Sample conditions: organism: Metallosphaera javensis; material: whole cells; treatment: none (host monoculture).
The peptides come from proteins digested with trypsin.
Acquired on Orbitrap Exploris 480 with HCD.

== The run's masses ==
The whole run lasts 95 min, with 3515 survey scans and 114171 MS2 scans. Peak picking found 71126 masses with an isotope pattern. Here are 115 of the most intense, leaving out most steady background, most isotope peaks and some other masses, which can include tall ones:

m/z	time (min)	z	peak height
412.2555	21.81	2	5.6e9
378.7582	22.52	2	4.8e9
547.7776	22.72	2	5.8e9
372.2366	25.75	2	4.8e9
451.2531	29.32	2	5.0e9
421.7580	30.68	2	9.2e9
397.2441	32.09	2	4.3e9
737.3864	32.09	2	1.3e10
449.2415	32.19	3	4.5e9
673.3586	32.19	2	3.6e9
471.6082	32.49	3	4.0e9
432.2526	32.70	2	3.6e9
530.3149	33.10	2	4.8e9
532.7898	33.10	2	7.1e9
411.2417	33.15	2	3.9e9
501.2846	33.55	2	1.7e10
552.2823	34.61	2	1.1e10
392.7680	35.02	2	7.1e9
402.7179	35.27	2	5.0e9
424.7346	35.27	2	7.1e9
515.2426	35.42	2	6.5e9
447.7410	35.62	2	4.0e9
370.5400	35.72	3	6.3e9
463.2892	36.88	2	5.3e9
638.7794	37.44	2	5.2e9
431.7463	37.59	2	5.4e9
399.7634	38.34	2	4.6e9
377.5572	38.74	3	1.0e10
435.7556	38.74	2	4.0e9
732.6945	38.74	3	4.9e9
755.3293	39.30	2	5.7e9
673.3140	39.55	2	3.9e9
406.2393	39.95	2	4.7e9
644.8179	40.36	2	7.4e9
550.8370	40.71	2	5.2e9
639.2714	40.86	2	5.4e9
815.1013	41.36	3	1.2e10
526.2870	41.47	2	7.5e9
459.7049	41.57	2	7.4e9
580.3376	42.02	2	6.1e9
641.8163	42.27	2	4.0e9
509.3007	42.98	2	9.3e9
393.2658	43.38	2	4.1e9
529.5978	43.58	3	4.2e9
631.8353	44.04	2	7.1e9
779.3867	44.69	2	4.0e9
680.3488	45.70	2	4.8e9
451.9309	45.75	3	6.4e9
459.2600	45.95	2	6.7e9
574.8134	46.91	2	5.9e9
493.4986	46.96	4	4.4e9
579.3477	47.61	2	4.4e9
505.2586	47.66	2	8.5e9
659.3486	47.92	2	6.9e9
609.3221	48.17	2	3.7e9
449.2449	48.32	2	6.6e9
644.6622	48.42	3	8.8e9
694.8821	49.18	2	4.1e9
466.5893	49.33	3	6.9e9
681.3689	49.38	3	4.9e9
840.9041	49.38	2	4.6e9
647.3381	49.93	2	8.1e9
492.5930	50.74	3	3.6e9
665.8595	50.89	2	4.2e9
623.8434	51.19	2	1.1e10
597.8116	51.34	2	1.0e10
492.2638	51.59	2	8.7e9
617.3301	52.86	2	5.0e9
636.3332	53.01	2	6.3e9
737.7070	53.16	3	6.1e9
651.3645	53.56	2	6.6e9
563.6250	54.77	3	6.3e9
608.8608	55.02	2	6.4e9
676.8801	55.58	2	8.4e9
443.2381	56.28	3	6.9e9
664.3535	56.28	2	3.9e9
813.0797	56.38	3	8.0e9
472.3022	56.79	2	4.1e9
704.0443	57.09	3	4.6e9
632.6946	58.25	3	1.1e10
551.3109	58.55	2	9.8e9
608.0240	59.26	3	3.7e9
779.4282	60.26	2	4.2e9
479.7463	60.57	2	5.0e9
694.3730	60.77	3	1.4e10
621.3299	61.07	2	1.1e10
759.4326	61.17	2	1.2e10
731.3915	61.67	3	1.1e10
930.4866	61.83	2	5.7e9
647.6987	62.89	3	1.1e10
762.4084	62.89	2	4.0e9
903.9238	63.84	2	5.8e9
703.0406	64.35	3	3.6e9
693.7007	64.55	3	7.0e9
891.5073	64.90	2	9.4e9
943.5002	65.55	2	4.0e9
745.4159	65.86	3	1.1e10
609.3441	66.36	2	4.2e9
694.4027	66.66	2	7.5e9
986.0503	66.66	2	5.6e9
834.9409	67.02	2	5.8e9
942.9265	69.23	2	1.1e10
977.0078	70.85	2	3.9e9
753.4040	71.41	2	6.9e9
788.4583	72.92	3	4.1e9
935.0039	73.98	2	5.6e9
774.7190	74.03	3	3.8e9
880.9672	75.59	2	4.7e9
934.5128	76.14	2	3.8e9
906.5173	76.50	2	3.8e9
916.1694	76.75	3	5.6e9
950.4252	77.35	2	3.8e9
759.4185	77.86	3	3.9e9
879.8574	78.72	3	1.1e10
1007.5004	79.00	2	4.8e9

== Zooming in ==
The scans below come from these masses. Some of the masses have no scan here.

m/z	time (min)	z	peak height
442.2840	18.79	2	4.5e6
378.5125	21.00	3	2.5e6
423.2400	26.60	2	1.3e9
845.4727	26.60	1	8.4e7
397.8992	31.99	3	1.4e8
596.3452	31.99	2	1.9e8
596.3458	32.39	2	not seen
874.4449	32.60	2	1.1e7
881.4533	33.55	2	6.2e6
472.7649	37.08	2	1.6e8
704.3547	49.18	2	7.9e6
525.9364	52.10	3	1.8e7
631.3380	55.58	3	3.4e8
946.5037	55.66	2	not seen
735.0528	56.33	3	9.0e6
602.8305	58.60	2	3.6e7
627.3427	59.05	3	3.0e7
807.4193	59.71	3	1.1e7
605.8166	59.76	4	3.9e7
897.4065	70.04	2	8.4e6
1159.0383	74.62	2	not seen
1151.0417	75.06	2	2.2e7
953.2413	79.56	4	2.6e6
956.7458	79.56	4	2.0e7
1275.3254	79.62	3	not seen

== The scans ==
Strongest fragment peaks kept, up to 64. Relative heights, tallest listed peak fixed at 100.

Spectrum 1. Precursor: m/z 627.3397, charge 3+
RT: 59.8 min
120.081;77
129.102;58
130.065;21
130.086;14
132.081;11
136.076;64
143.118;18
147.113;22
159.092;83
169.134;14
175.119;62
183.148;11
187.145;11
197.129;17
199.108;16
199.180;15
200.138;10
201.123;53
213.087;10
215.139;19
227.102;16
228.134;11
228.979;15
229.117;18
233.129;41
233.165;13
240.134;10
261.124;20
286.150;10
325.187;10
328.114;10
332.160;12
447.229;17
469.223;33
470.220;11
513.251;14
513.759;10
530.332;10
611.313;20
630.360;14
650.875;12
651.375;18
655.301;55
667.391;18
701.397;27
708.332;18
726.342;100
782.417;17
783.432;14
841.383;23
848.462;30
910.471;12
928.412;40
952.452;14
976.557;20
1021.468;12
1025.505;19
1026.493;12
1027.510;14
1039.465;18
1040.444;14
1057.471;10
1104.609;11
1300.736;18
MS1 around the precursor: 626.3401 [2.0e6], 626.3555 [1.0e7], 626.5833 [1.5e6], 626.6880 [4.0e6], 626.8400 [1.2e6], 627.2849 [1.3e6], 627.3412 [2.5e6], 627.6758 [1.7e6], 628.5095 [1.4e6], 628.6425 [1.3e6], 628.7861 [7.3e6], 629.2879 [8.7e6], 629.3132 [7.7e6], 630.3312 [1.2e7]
What it could be:
1. PYAFTPVQKFAEVVGAR	almost certain, 99%
Peak assignments:
- 120.08: imm F
- 136.08: imm Y
- 175.12: y1+
- 228.13: internal VGA
- 233.13: a2+
- 261.12: b2+
- 286.15: y3-NH3+
- 325.19: internal PVQ
- 332.16: b3+
- 630.36: y6+
- 650.88: y12++
- 651.38: y12++ isotope
- 701.40: y7+
- 848.46: y8+
- 976.56: y9+
- 1104.61: y10+
- 1300.74: y12+

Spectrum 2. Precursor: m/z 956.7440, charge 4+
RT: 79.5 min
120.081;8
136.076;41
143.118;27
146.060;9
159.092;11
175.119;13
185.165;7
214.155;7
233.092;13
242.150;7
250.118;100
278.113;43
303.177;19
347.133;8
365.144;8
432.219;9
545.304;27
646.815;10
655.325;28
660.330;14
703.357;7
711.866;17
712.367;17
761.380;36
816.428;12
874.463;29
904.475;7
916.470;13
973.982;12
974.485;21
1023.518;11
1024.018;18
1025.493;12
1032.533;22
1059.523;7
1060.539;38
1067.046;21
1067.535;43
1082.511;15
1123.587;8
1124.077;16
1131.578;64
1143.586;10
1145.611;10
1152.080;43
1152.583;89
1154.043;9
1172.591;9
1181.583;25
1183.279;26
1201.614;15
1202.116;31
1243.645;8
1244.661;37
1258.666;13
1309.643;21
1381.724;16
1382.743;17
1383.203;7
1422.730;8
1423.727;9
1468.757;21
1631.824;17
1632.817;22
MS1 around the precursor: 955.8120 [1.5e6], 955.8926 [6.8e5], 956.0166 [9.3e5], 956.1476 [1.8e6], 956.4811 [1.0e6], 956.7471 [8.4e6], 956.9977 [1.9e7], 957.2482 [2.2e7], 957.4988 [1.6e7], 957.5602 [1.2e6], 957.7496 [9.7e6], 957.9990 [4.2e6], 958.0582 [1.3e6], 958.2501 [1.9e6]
What it could be:
1. NYSEFEK(+14.02)LGVQLVGLSVDSIYSHIAWLTDIEQR	about even, 50%
2. NYSE(+14.02)FEKLGVQLVGLSVDSIYSHIAWLTDIEQR	less likely, 15%
3. NYSEFE(+14.02)KLGVQLVGLSVDSIYSHIAWLTDIEQR	less likely, 15%
4. something else	less likely, 20%
The doubt is over which residue is modified.
Peak assignments for the first candidate:
- 120.08: imm F
- 136.08: imm Y
- 159.09: imm W
- 175.12: y1+
- 214.16: internal QL-CO
- 242.15: internal QL
- 250.12: a2+
- 278.11: b2+
- 303.18: y2+
- 347.13: b3-H2O+
- 365.14: b3+
- 432.22: y3+
- 545.30: y4+
- 646.82: b11-NH3++
- 655.33: b11++
- 660.33: y5+
- 703.36: b12-NH3++
- 711.87: b12++
- 712.37: b12++ isotope
- 761.38: y6+
- 874.46: y7+
- 916.47: y15++
- 973.98: y16++
- 974.49: y16++ isotope
- 1023.52: y17++
- 1024.02: y17++ isotope
- 1025.49: b8+
- 1060.54: y8+
- 1082.51: b9+
- 1131.58: y9+
- 1152.08: y20++
- 1152.58: y20++ isotope
- 1181.58: b10+
- 1201.61: y21++
- 1202.12: y21++ isotope
- 1244.66: y10+
- 1309.64: b11+
- 1381.72: y11+
- 1422.73: b12+
- 1423.73: b12+ isotope
- 1468.76: y12+
- 1631.82: y13+
- 1632.82: y13+ isotope

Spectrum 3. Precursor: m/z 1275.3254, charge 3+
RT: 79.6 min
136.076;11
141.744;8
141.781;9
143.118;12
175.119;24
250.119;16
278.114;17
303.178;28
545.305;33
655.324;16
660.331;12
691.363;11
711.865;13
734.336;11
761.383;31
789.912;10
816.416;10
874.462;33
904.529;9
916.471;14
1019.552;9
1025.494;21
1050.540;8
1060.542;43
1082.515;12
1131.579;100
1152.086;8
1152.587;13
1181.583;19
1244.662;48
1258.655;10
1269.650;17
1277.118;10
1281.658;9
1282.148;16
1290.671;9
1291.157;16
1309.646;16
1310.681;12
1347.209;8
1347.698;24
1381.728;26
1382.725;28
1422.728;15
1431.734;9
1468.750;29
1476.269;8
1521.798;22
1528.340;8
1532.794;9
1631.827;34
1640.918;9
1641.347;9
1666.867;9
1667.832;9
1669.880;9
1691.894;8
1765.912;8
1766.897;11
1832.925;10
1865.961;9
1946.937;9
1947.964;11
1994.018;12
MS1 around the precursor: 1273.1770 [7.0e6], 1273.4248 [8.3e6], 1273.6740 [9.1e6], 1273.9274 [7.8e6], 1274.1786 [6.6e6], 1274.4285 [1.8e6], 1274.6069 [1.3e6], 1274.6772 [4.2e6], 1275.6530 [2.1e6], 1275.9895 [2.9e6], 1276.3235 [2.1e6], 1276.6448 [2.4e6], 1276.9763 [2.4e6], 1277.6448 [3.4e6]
What it could be:
1. NYSEFEK(+14.02)LGVQLVGLSVDSIYSHIAWLTDIEQR	about even, 50%
2. NYSEFE(+14.02)KLGVQLVGLSVDSIYSHIAWLTDIEQR	less likely, 15%
3. NYSE(+14.02)FEKLGVQLVGLSVDSIYSHIAWLTDIEQR	less likely, 15%
4. something else	less likely, 20%
The doubt is over which residue is modified.
Peak assignments for the first candidate:
- 136.08: imm Y
- 175.12: y1+
- 250.12: a2+
- 278.11: b2+
- 303.18: y2+
- 545.31: y4+
- 655.32: b11++
- 660.33: y5+
- 691.36: y11++
- 711.87: b12++
- 761.38: y6+
- 789.91: b14++
- 816.42: y13++
- 874.46: y7+
- 916.47: y15++
- 1025.49: b8+
- 1060.54: y8+
- 1082.52: b9+
- 1131.58: y9+
- 1152.09: y20++
- 1152.59: y20++ isotope
- 1181.58: b10+
- 1244.66: y10+
- 1269.65: precursor-NH3+++
- 1281.66: b23-H2O++
- 1282.15: b23-NH3++
- 1309.65: b11+
- 1381.73: y11+
- 1382.73: b25++
- 1422.73: b12+
- 1468.75: y12+
- 1521.80: b13+
- 1631.83: y13+
- 1691.89: b15+

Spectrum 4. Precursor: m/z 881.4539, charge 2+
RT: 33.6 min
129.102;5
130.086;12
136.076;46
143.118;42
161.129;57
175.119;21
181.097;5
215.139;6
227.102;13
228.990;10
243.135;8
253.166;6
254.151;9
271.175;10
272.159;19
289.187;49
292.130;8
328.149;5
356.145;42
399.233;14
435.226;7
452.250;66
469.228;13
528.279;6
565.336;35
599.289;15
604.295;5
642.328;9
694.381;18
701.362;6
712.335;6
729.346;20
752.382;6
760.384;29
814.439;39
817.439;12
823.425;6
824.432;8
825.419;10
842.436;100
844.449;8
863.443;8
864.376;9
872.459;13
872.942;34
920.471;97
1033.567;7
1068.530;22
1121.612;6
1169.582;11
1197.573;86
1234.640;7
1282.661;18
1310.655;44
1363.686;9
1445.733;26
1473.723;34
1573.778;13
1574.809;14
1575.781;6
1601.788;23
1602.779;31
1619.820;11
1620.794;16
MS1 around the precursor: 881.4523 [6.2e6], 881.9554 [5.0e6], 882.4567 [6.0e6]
What it could be: no reliable match

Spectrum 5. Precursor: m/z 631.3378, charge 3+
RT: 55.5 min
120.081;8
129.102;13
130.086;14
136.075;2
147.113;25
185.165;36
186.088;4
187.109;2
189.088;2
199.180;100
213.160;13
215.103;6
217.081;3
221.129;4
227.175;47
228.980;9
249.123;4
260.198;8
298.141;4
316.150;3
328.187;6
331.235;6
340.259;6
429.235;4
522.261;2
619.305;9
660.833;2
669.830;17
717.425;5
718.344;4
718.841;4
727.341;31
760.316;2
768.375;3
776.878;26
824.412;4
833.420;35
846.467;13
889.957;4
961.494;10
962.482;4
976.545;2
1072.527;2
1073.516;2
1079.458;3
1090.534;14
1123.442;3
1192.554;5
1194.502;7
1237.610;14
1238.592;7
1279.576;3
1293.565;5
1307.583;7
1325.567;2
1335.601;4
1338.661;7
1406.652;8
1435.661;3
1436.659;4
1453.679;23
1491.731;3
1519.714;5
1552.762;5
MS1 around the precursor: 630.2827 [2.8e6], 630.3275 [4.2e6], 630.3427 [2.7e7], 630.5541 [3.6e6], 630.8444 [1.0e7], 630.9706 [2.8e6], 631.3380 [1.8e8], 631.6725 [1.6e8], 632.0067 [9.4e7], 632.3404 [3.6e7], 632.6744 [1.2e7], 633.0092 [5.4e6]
What it could be:
1. IILVDTFEDERTEALK	almost certain, 99%
Peak assignments:
- 120.08: imm F
- 129.10: y1-H2O+
- 130.09: y1-NH3+
- 147.11: y1+
- 185.17: internal LV-CO
- 187.11: internal VD-CO
- 189.09: internal DT-CO
- 199.18: a2+
- 213.16: internal LV
- 215.10: internal VD
- 217.08: internal DT
- 221.13: internal TF-CO
- 227.18: b2+
- 249.12: internal TF
- 260.20: y2+
- 298.14: internal VDT-H2O
- 316.15: internal VDT
- 328.19: internal LVD
- 331.24: y3+
- 340.26: b3+
- 429.24: internal LVDT
- 619.31: y10++
- 669.83: y11++
- 717.43: y6+
- 718.34: y12-H2O++
- 718.84: y12-H2O++ isotope
- 727.34: y12++
- 776.88: y13++
- 824.41: y14-H2O++
- 833.42: y14++
- 846.47: y7+
- 889.96: y15++
- 961.49: y8+
- 1072.53: y9-H2O+
- 1073.52: y9-NH3+
- 1090.53: y9+
- 1237.61: y10+
- 1338.66: y11+
- 1435.66: y12-H2O+
- 1436.66: y12-NH3+
- 1453.68: y12+
- 1552.76: y13+

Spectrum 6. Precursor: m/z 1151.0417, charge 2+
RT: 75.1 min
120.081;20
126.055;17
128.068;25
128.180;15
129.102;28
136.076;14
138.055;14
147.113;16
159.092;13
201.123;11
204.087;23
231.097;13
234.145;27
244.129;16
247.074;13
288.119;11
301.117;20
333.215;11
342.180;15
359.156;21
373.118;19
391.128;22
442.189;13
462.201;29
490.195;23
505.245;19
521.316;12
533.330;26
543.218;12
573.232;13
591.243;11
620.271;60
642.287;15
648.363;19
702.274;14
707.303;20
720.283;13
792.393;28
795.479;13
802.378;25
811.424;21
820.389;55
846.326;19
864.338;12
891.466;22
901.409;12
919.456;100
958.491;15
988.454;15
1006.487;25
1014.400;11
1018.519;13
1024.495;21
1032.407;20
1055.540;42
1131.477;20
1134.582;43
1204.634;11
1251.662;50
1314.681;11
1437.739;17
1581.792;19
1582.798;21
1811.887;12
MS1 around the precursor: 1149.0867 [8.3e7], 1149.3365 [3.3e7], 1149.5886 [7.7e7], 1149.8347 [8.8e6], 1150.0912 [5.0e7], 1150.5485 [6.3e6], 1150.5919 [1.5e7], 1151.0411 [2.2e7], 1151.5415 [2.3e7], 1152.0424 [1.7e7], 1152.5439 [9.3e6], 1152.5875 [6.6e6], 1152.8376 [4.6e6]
What it could be:
1. MDSGVTEGSWVPPFYDSLVSK	almost certain, 98%
Peak assignments:
- 120.08: imm F
- 129.10: y1-H2O+
- 136.08: imm Y
- 147.11: y1+
- 159.09: imm W
- 201.12: internal VT
- 231.10: internal TE
- 234.15: y2+
- 244.13: internal SGV
- 247.07: b2+
- 288.12: internal TEG
- 333.22: y3+
- 342.18: internal PPF
- 359.16: internal DSGV
- 373.12: b4-H2O+
- 391.13: b4+
- 462.20: a5+
- 490.20: b5+
- 505.25: internal PPFY
- 533.33: y5+
- 573.23: b6-H2O+
- 591.24: b6+
- 620.27: internal PPFYD
- 648.36: y6+
- 702.27: b7-H2O+
- 707.30: internal PPFYDS
- 720.28: b7+
- 811.42: y7+
- 846.33: b9-H2O+
- 864.34: b9+
- 958.49: y8+
- 1032.41: b10-H2O+
- 1055.54: y9+
- 1131.48: b11-H2O+
- 1134.58: y10-H2O+
- 1251.66: y11+
- 1437.74: y12+
- 1581.79: y14+
- 1582.80: y14+ isotope
- 1811.89: y16+

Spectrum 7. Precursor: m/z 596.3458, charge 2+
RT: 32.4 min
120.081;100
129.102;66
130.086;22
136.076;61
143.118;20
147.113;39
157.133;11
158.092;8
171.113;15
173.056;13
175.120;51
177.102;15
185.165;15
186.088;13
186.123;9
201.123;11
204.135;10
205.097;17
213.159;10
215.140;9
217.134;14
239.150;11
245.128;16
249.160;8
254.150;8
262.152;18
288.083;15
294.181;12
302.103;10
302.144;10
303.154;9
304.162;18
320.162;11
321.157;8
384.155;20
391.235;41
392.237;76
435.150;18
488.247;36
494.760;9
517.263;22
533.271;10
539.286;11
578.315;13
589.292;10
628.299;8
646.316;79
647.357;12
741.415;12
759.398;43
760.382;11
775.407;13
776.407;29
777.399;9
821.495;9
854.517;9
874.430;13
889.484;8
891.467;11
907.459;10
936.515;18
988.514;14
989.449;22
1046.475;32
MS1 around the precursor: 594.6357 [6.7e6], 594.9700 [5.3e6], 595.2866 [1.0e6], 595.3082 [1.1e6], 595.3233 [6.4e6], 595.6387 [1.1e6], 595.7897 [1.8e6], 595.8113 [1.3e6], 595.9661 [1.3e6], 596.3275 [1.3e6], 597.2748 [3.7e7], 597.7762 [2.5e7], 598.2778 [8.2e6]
What it could be:
1. VRDTLVGIYR	highly likely, 90%
Peak assignments:
- 136.08: imm Y
- 158.09: y1-NH3+
- 175.12: y1+
- 239.15: b2-NH3+
- 321.16: y2-NH3+
- 741.42: b7+
- 821.50: y7+
- 854.52: b8+
- 936.52: y8+
Further peaks fit a co-eluting peptide: FGDDIGTPESR (2+, m/z 597.27): b2+ 205.10, y2+ 262.15, b4+ 435.15, y4+ 488.25, y6+ 646.32, y7+ 759.40, y8+ 874.43, y10+ 1046.48

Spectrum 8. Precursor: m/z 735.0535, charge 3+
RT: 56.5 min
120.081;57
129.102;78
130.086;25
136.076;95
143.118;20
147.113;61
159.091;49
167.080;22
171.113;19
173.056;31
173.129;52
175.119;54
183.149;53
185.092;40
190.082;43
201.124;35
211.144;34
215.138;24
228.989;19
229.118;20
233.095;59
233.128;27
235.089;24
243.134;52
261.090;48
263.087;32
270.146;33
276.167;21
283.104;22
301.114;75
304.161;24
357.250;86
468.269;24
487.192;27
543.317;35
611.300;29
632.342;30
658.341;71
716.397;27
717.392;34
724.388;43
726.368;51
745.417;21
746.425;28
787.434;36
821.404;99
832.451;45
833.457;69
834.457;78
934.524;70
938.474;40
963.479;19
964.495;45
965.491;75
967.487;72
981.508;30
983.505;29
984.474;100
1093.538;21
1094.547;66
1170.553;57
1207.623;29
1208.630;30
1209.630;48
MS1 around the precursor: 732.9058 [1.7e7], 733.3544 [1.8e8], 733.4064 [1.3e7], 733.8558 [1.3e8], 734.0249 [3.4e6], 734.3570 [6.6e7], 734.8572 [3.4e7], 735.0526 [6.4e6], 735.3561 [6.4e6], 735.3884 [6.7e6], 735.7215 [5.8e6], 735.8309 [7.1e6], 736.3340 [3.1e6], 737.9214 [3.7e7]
What it could be:
1. KFGQGYISGPYAPILYETAK	highly likely, 90%
Peak assignments:
- 120.08: imm F
- 129.10: y1-H2O+
- 130.09: y1-NH3+
- 136.08: imm Y
- 147.11: y1+
- 201.12: y2-NH3+
- 611.30: y5+
- 724.39: y6+
- 934.52: y8+
- 938.47: b9+
- 964.50: y18++

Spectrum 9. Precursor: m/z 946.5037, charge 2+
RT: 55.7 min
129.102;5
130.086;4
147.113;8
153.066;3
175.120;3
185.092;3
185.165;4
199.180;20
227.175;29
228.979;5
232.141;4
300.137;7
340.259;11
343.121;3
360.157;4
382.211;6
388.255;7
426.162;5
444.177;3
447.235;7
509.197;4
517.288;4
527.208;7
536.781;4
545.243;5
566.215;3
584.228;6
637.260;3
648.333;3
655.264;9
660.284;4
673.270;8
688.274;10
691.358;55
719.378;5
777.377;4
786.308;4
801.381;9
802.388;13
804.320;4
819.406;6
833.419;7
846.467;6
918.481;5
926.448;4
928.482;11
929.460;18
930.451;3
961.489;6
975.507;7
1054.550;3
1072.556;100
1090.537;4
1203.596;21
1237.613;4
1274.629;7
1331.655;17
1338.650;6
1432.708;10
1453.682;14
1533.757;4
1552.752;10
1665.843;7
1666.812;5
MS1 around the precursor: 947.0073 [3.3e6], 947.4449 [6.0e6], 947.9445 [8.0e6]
Same neutral mass as scan 5, at another charge and at about the same time. Recurring here: scan 5's y7+, y8+, y9+, y10+, y11+, y12+, y13+ and y14++.
What it could be:
1. IILVDTFEDERTEALK	almost certain, 99%
Peak assignments:
- 129.10: y1-H2O+
- 130.09: y1-NH3+
- 147.11: y1+
- 199.18: a2+
- 227.18: b2+
- 340.26: b3+
- 833.42: y14++
- 846.47: y7+
- 961.49: y8+
- 1090.54: y9+
- 1237.61: y10+
- 1338.65: y11+
- 1453.68: y12+
- 1552.75: y13+
- 1665.84: y14+

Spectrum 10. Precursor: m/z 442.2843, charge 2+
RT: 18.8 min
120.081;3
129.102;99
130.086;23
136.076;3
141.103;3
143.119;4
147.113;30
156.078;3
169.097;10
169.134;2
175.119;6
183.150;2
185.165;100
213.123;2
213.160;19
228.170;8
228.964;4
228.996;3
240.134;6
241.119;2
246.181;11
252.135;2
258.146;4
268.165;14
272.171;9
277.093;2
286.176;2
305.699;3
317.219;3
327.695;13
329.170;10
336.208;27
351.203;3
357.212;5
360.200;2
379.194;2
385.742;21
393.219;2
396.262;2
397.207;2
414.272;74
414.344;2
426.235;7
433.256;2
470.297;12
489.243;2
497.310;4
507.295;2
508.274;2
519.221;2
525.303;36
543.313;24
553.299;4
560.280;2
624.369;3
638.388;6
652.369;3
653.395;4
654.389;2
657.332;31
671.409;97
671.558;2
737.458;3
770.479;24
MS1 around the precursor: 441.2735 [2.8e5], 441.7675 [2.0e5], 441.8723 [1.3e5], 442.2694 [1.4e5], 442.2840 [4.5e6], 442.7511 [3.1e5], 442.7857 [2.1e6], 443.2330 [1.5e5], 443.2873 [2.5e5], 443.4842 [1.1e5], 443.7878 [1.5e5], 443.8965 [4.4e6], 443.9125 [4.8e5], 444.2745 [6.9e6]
What it could be: none found

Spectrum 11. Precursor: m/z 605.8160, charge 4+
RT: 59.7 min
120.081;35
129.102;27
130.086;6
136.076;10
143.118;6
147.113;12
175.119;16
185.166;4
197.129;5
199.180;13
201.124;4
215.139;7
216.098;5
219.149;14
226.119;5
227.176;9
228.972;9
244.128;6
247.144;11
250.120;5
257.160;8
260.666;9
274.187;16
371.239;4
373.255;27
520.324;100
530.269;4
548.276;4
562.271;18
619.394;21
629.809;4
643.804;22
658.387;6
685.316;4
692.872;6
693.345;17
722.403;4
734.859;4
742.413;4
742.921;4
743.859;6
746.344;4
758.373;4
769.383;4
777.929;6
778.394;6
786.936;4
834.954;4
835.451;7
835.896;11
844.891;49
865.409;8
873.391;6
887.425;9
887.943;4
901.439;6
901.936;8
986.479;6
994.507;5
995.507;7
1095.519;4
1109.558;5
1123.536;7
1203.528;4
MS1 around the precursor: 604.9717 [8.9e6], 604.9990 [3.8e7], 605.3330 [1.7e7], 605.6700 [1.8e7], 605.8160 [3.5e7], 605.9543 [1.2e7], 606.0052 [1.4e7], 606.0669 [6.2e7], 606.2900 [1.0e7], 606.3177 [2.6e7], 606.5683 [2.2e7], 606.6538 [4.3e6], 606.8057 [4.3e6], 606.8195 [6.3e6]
What it could be:
1. KDIESGQDLHYVTSDLVFVVR	almost certain, 99%
Peak assignments:
- 120.08: imm F
- 136.08: imm Y
- 175.12: y1+
- 201.12: internal VT
- 219.15: internal VF-CO
- 226.12: b2-H2O+
- 244.13: b2+
- 247.14: internal VF
- 257.16: y2-NH3+
- 260.67: y4++
- 274.19: y2+
- 373.26: y3+
- 520.32: y4+
- 562.27: b10++
- 619.39: y5+
- 643.80: b11++
- 693.35: b12++
- 734.86: b13-H2O++
- 743.86: b13++
- 758.37: b7+
- 844.89: b15++
- 873.39: b8+
- 901.44: b16++
- 901.94: b16++ isotope
- 986.48: b9+
- 1123.54: b10+

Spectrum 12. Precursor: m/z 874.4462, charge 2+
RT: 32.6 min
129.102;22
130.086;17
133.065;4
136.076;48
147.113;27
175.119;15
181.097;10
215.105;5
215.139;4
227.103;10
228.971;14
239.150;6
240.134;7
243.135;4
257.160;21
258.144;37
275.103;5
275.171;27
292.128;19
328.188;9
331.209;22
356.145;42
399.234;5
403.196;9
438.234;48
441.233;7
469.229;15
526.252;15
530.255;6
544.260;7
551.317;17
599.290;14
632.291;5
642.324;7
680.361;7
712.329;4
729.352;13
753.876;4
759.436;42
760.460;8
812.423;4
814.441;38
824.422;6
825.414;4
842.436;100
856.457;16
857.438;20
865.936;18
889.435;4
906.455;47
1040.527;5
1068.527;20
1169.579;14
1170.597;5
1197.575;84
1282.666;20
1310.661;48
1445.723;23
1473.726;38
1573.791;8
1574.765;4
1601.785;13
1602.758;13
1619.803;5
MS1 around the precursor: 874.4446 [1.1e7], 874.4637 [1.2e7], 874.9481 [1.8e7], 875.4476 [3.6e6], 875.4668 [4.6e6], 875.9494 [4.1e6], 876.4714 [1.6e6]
What it could be: unidentified

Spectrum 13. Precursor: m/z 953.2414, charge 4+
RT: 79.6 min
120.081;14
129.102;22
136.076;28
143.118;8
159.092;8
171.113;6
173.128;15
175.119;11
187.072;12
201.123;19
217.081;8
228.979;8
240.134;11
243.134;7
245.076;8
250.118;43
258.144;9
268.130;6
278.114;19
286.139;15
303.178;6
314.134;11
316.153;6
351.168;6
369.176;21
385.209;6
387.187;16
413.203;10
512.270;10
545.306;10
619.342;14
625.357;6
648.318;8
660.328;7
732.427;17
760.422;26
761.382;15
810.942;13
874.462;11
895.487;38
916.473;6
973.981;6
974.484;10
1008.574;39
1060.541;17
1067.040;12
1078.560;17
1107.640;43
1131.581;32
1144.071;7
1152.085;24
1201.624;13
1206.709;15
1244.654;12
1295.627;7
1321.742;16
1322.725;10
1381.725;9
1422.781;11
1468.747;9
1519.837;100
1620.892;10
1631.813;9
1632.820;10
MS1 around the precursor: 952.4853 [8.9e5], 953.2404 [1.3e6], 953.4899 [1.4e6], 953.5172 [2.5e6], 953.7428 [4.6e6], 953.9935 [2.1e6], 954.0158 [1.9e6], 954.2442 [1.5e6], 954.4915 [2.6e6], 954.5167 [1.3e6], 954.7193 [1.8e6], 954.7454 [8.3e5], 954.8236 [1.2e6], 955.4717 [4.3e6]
What it could be:
1. NYSEFEKLGVQLVGLSVDSIYSHIAWLTDIEQR	almost certain, 99%
Peak assignments:
- 120.08: imm F
- 136.08: imm Y
- 159.09: imm W
- 175.12: y1+
- 240.13: internal GLS-H2O
- 250.12: a2+
- 258.14: internal GLS
- 278.11: b2+
- 303.18: y2+
- 316.15: internal DSI
- 545.31: y4+
- 648.32: b11++
- 660.33: y5+
- 761.38: y6+
- 874.46: y7+
- 916.47: y15++
- 973.98: y16++
- 974.48: y16++ isotope
- 1060.54: y8+
- 1067.04: y18++
- 1131.58: y9+
- 1152.09: y20++
- 1201.62: y21++
- 1244.65: y10+
- 1295.63: b11+
- 1381.73: y11+
- 1468.75: y12+
- 1631.81: y13+
- 1632.82: y13+ isotope
Further peaks fit a co-eluting peptide: EGVTPTDVVLYITETLR (2+, m/z 953.51): b2+ 187.07, b3+ 286.14, b4+ 387.19, y5+ 619.34, y6+ 732.43, y7+ 895.49, y8+ 1008.57, y9+ 1107.64, y10+ 1206.71, y11+ 1321.74, y12+ 1422.78, y13+ 1519.84, y14+ 1620.89

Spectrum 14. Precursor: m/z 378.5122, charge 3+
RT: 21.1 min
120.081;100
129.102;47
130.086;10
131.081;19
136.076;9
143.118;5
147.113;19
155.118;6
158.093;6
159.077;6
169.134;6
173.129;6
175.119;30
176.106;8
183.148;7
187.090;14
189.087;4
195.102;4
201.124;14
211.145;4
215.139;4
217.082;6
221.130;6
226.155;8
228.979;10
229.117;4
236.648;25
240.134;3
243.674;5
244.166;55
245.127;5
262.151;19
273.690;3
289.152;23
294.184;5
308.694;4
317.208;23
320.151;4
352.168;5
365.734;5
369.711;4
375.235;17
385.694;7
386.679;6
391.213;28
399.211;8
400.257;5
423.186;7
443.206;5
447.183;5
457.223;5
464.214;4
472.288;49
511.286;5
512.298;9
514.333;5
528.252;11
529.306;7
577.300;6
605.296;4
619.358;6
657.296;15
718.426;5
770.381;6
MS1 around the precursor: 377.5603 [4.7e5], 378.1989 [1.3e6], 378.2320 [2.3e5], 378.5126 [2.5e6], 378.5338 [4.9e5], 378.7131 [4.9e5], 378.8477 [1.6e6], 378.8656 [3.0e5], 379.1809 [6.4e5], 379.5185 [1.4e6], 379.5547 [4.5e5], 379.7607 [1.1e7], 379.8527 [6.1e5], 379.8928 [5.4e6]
What it could be:
1. FTDLEEHSR	almost certain, 99%
Peak assignments:
- 120.08: imm F
- 158.09: y1-NH3+
- 175.12: y1+
- 221.13: a2+
- 245.13: y2-NH3+
- 262.15: y2+
- 385.69: y6++
- 399.21: y3+
- 443.21: y7++
- 528.25: y4+
- 657.30: y5+
- 770.38: y6+

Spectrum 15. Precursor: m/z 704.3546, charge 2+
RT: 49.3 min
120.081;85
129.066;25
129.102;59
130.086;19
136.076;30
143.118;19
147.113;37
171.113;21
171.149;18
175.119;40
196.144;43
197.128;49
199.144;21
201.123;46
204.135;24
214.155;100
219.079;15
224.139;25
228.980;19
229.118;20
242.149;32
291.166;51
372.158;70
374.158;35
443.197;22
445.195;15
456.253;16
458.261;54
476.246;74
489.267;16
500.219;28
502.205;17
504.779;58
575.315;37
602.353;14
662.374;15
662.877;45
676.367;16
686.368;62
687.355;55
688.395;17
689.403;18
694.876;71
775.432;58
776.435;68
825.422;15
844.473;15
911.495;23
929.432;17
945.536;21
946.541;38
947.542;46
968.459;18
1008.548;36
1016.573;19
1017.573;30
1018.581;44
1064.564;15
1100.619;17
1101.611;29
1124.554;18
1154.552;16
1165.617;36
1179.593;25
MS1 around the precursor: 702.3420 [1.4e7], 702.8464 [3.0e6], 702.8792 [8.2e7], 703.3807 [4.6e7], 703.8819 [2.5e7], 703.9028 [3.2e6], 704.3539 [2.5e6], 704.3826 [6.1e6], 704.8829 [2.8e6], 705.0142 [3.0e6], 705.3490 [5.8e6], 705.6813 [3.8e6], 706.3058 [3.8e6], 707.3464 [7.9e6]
What it could be:
1. VEDGYEILGGEVK	highly likely, 90%
Peak assignments:
- 129.10: y1-H2O+
- 130.09: y1-NH3+
- 136.08: imm Y
- 147.11: y1+
- 201.12: a2+
- 229.12: b2+
- 489.27: y5+
- 602.35: y6+
- 844.47: y8+
- 1064.56: y10+
- 1179.59: y11+

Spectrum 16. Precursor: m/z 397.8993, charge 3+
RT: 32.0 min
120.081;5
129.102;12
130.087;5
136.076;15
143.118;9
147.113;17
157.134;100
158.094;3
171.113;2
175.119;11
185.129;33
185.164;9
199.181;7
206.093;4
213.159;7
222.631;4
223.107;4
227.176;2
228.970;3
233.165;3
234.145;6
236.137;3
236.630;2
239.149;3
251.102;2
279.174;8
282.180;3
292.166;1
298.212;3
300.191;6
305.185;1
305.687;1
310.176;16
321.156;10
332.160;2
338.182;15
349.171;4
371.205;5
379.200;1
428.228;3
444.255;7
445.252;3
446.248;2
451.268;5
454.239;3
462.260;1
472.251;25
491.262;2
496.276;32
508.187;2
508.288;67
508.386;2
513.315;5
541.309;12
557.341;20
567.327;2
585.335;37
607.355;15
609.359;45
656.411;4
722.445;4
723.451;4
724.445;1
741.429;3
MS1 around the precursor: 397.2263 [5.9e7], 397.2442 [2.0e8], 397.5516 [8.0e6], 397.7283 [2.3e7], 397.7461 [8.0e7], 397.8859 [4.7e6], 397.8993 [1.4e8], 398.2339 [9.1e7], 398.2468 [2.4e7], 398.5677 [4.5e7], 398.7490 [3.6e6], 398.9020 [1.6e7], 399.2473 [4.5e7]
What it could be:
1. VRDTLVGIYR	almost certain, 99%
Peak assignments:
- 120.08: b2-NH3++
- 136.08: imm Y
- 158.09: y1-NH3+
- 175.12: y1+
- 236.63: b4++
- 239.15: b2-NH3+
- 321.16: y2-NH3+
- 338.18: y2+
- 371.21: b3+
- 444.26: a4+
- 451.27: y3+
- 454.24: b4-H2O+
- 472.25: b4+
- 491.26: y4-NH3+
- 508.29: y4+
- 557.34: a5+
- 567.33: b5-H2O+
- 585.34: b5+
- 607.36: y5+
- 741.43: b7+

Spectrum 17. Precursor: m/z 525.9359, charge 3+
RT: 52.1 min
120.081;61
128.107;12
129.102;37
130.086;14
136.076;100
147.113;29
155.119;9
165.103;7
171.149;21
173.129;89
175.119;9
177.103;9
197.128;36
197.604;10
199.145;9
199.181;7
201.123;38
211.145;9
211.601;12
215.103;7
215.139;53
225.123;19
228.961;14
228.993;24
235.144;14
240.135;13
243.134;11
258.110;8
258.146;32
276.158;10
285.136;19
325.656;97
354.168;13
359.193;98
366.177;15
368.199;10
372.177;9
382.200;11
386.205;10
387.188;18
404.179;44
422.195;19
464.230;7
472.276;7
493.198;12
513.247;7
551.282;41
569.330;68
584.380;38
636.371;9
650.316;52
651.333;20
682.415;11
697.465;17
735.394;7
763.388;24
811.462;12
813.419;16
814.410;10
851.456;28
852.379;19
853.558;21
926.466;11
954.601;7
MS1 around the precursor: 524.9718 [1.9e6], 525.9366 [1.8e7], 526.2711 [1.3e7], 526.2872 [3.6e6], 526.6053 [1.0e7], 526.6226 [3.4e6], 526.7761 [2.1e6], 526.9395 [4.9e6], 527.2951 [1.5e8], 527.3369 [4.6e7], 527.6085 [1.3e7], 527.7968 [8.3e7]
What it could be:
1. HFHLDLYVFQEK	almost certain, 99%
Peak assignments:
- 120.08: imm F
- 129.10: y1-H2O+
- 130.09: y1-NH3+
- 136.08: imm Y
- 147.11: y1+
- 211.60: b3++
- 258.11: internal QE
- 258.15: y2-H2O+
- 276.16: y2+
- 285.14: b2+
- 325.66: b5++
- 366.18: internal HLD
- 382.20: b6++
- 386.21: y3-H2O+
- 387.19: y3-NH3+
- 404.18: b3-H2O+
- 422.20: b3+
- 513.25: internal FHLD
- 551.28: y4+
- 650.32: b5+
- 735.39: a6+
- 763.39: b6+
- 813.42: y6+
- 926.47: b7+

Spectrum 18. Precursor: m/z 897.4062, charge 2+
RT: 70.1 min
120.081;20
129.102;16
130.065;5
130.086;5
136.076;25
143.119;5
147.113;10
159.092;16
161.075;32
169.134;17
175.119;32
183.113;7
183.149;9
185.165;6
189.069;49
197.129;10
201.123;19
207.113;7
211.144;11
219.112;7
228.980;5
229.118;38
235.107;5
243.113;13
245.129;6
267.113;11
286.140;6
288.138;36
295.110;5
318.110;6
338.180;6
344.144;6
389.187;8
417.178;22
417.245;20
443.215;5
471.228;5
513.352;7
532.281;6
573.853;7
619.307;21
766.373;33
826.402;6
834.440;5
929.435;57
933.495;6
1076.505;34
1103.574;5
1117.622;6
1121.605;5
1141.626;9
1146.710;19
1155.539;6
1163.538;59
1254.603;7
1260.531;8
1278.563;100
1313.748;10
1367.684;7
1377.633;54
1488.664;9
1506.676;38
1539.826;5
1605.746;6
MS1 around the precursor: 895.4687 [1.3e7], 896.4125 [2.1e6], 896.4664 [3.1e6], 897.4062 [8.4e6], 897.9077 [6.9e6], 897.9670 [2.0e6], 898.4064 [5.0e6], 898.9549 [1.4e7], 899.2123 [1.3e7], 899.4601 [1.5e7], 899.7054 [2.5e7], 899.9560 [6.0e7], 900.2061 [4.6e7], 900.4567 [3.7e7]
What it could be:
1. GMVEVDSFYFSDLER	almost certain, 99%
Peak assignments:
- 120.08: imm F
- 136.08: imm Y
- 161.08: a2+
- 175.12: y1+
- 189.07: b2+
- 201.12: internal VE-CO
- 207.11: internal SF-CO
- 229.12: internal VE
- 235.11: internal SF
- 288.14: b3+
- 344.14: internal EVD
- 389.19: a4+
- 417.18: b4+
- 417.25: y3+
- 443.22: internal VEVD
- 619.31: y5+
- 766.37: y6+
- 929.44: y7+
- 1076.51: y8+
- 1163.54: y9+
- 1278.56: y10+
- 1377.63: y11+
- 1488.66: y12-H2O+
- 1506.68: y12+
- 1605.75: y13+

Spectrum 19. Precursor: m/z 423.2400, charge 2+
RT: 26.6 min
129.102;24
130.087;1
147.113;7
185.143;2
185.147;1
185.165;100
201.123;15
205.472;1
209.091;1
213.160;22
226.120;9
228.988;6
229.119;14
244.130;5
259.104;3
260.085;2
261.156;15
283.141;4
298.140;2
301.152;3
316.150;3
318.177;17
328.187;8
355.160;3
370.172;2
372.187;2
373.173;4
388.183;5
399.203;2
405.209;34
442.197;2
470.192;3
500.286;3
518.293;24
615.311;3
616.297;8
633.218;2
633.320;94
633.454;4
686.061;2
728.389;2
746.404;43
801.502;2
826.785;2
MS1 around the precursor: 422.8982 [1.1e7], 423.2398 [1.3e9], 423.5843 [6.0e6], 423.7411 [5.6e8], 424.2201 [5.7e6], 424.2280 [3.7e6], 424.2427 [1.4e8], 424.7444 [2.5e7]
What it could be:
1. VLDLSGNK	almost certain, 99%
Peak assignments:
- 129.10: y1-H2O+
- 130.09: y1-NH3+
- 147.11: y1+
- 185.17: a2+
- 201.12: internal LS
- 213.16: b2+
- 229.12: internal LD
- 244.13: y2-NH3+
- 259.10: internal SGN
- 261.16: y2+
- 298.14: internal DLS-H2O
- 301.15: y3-NH3+
- 316.15: internal DLS
- 318.18: y3+
- 328.19: b3+
- 372.19: internal LSGN
- 373.17: internal DLSG
- 388.18: y4-NH3+
- 405.21: y4+
- 500.29: y5-H2O+
- 518.29: y5+
- 615.31: y6-H2O+
- 616.30: y6-NH3+
- 633.32: y6+
- 728.39: y7-H2O+
- 746.40: y7+

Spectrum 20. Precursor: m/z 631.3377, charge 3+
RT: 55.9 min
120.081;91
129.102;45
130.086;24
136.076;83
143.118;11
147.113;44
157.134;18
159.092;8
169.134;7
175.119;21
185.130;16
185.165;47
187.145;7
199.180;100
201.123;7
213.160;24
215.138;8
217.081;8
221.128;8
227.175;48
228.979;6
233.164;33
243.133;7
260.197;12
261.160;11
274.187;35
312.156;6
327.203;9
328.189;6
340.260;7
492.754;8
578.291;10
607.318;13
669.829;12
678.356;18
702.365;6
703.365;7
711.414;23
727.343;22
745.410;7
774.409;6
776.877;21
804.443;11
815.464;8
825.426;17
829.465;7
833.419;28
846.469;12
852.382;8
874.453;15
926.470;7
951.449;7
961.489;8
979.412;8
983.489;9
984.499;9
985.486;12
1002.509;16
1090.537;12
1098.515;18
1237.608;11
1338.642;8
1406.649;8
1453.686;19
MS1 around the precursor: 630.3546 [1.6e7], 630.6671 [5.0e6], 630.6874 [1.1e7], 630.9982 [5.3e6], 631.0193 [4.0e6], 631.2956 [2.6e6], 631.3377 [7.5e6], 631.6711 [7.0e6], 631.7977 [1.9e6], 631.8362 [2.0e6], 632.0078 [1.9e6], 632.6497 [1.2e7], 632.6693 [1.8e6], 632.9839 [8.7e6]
The same precursor as scan 5 and at about the same time. Recurring here: that scan's y9+, y10+, y11+, y11++, y12+, y12++, y13++ and y14++.
What it could be:
1. IILVDTFEDERTEALK	almost certain, 99%
Peak assignments:
- 120.08: imm F
- 129.10: y1-H2O+
- 130.09: y1-NH3+
- 147.11: y1+
- 157.13: internal AL-CO
- 185.13: internal AL
- 185.17: internal LV-CO
- 199.18: a2+
- 213.16: internal LV
- 217.08: internal DT
- 227.18: b2+
- 260.20: y2+
- 328.19: internal LVD
- 340.26: b3+
- 669.83: y11++
- 727.34: y12++
- 776.88: y13++
- 833.42: y14++
- 846.47: y7+
- 961.49: y8+
- 1090.54: y9+
- 1237.61: y10+
- 1338.64: y11+
- 1453.69: y12+

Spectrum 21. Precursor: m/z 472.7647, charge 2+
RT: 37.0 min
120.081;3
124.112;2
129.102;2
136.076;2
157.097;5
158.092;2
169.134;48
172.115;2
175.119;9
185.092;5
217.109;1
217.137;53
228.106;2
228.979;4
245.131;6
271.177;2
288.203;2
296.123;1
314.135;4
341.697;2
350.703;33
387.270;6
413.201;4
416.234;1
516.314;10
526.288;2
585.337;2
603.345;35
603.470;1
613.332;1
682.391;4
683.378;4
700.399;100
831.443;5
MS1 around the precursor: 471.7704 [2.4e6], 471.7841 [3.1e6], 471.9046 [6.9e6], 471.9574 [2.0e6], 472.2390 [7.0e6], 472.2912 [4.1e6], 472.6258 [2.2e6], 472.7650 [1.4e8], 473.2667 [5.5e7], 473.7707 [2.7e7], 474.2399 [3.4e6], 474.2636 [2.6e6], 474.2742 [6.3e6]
What it could be:
1. IMPSEVLR	almost certain, 99%
Peak assignments:
- 157.10: internal PS-CO
- 158.09: y1-NH3+
- 175.12: y1+
- 185.09: internal PS
- 217.14: a2+
- 245.13: b2+
- 271.18: y2-NH3+
- 288.20: y2+
- 296.12: internal PSE-H2O
- 314.14: internal PSE
- 341.70: y6-H2O++
- 350.70: y6++
- 387.27: y3+
- 413.20: internal PSEV
- 516.31: y4+
- 526.29: internal PSEVL
- 585.34: y5-H2O+
- 603.35: y5+
- 682.39: y6-H2O+
- 683.38: y6-NH3+
- 700.40: y6+
- 831.44: y7+

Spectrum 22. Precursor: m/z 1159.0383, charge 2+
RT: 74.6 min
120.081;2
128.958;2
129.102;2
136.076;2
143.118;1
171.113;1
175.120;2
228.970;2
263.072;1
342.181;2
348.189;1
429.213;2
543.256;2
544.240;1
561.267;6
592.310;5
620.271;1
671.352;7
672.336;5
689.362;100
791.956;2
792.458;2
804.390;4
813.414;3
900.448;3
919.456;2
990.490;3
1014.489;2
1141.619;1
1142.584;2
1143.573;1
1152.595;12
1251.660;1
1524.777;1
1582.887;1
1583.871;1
What it could be:
1. M(+15.99)DSGVTEGSWVPPFYDSLVSK	about even, 60%
2. something else	about even, 40%
Peak assignments:
- 120.08: imm F
- 129.10: y1-H2O+
- 136.08: imm Y
- 263.07: b2+
- 1152.60: y10+
- 1251.66: y11+
- 1524.78: y13+

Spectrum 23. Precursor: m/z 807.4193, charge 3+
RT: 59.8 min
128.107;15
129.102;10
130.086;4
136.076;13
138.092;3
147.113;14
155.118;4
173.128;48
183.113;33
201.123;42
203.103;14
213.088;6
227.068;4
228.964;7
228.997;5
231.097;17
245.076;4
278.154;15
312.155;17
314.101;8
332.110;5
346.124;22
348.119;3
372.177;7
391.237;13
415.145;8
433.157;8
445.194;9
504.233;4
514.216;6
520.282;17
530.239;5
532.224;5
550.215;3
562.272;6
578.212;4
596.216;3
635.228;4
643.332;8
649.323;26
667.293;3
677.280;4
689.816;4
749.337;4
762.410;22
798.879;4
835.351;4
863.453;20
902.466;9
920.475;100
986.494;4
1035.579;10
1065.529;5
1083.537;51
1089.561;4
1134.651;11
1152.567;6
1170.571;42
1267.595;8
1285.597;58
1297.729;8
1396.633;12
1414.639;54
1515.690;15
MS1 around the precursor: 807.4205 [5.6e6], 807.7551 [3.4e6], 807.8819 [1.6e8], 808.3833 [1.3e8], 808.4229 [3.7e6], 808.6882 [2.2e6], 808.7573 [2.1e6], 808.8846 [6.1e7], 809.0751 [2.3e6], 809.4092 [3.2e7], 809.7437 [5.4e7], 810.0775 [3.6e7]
What it could be:
1. KDIESGQDLHYVTSDLVFVVR	about even, 60%
2. something else	about even, 40%
Peak assignments:
- 136.08: imm Y
- 562.27: b10++
- 986.49: b9+
- 1035.58: y9+
- 1065.53: b19-NH3++
- 1134.65: y10+
- 1297.73: y11+

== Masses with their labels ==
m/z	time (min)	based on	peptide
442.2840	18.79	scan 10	not assigned
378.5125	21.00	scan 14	FTDLEEHSR
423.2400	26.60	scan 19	VLDLSGNK
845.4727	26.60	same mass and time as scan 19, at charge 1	VLDLSGNK
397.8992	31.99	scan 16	VRDTLVGIYR
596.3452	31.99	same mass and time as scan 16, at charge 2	VRDTLVGIYR
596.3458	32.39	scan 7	VRDTLVGIYR
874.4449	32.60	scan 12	not assigned
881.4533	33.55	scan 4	not assigned
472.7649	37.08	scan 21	IMPSEVLR
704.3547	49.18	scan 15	VEDGYEILGGEVK
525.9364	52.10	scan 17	HFHLDLYVFQEK
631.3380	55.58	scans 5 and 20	IILVDTFEDERTEALK
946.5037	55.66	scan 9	IILVDTFEDERTEALK
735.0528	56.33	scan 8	KFGQGYISGPYAPILYETAK
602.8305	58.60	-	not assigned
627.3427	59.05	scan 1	PYAFTPVQKFAEVVGAR
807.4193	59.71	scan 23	KDIESGQDLHYVTSDLVFVVR (uncertain)
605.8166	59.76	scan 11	KDIESGQDLHYVTSDLVFVVR
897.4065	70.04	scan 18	GMVEVDSFYFSDLER
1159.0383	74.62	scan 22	M(+15.99)DSGVTEGSWVPPFYDSLVSK (uncertain)
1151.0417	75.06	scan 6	MDSGVTEGSWVPPFYDSLVSK
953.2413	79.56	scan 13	NYSEFEKLGVQLVGLSVDSIYSHIAWLTDIEQR
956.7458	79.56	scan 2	NYSEFEK(+14.02)LGVQLVGLSVDSIYSHIAWLTDIEQR (site uncertain)
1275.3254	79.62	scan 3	NYSEFEK(+14.02)LGVQLVGLSVDSIYSHIAWLTDIEQR (site uncertain)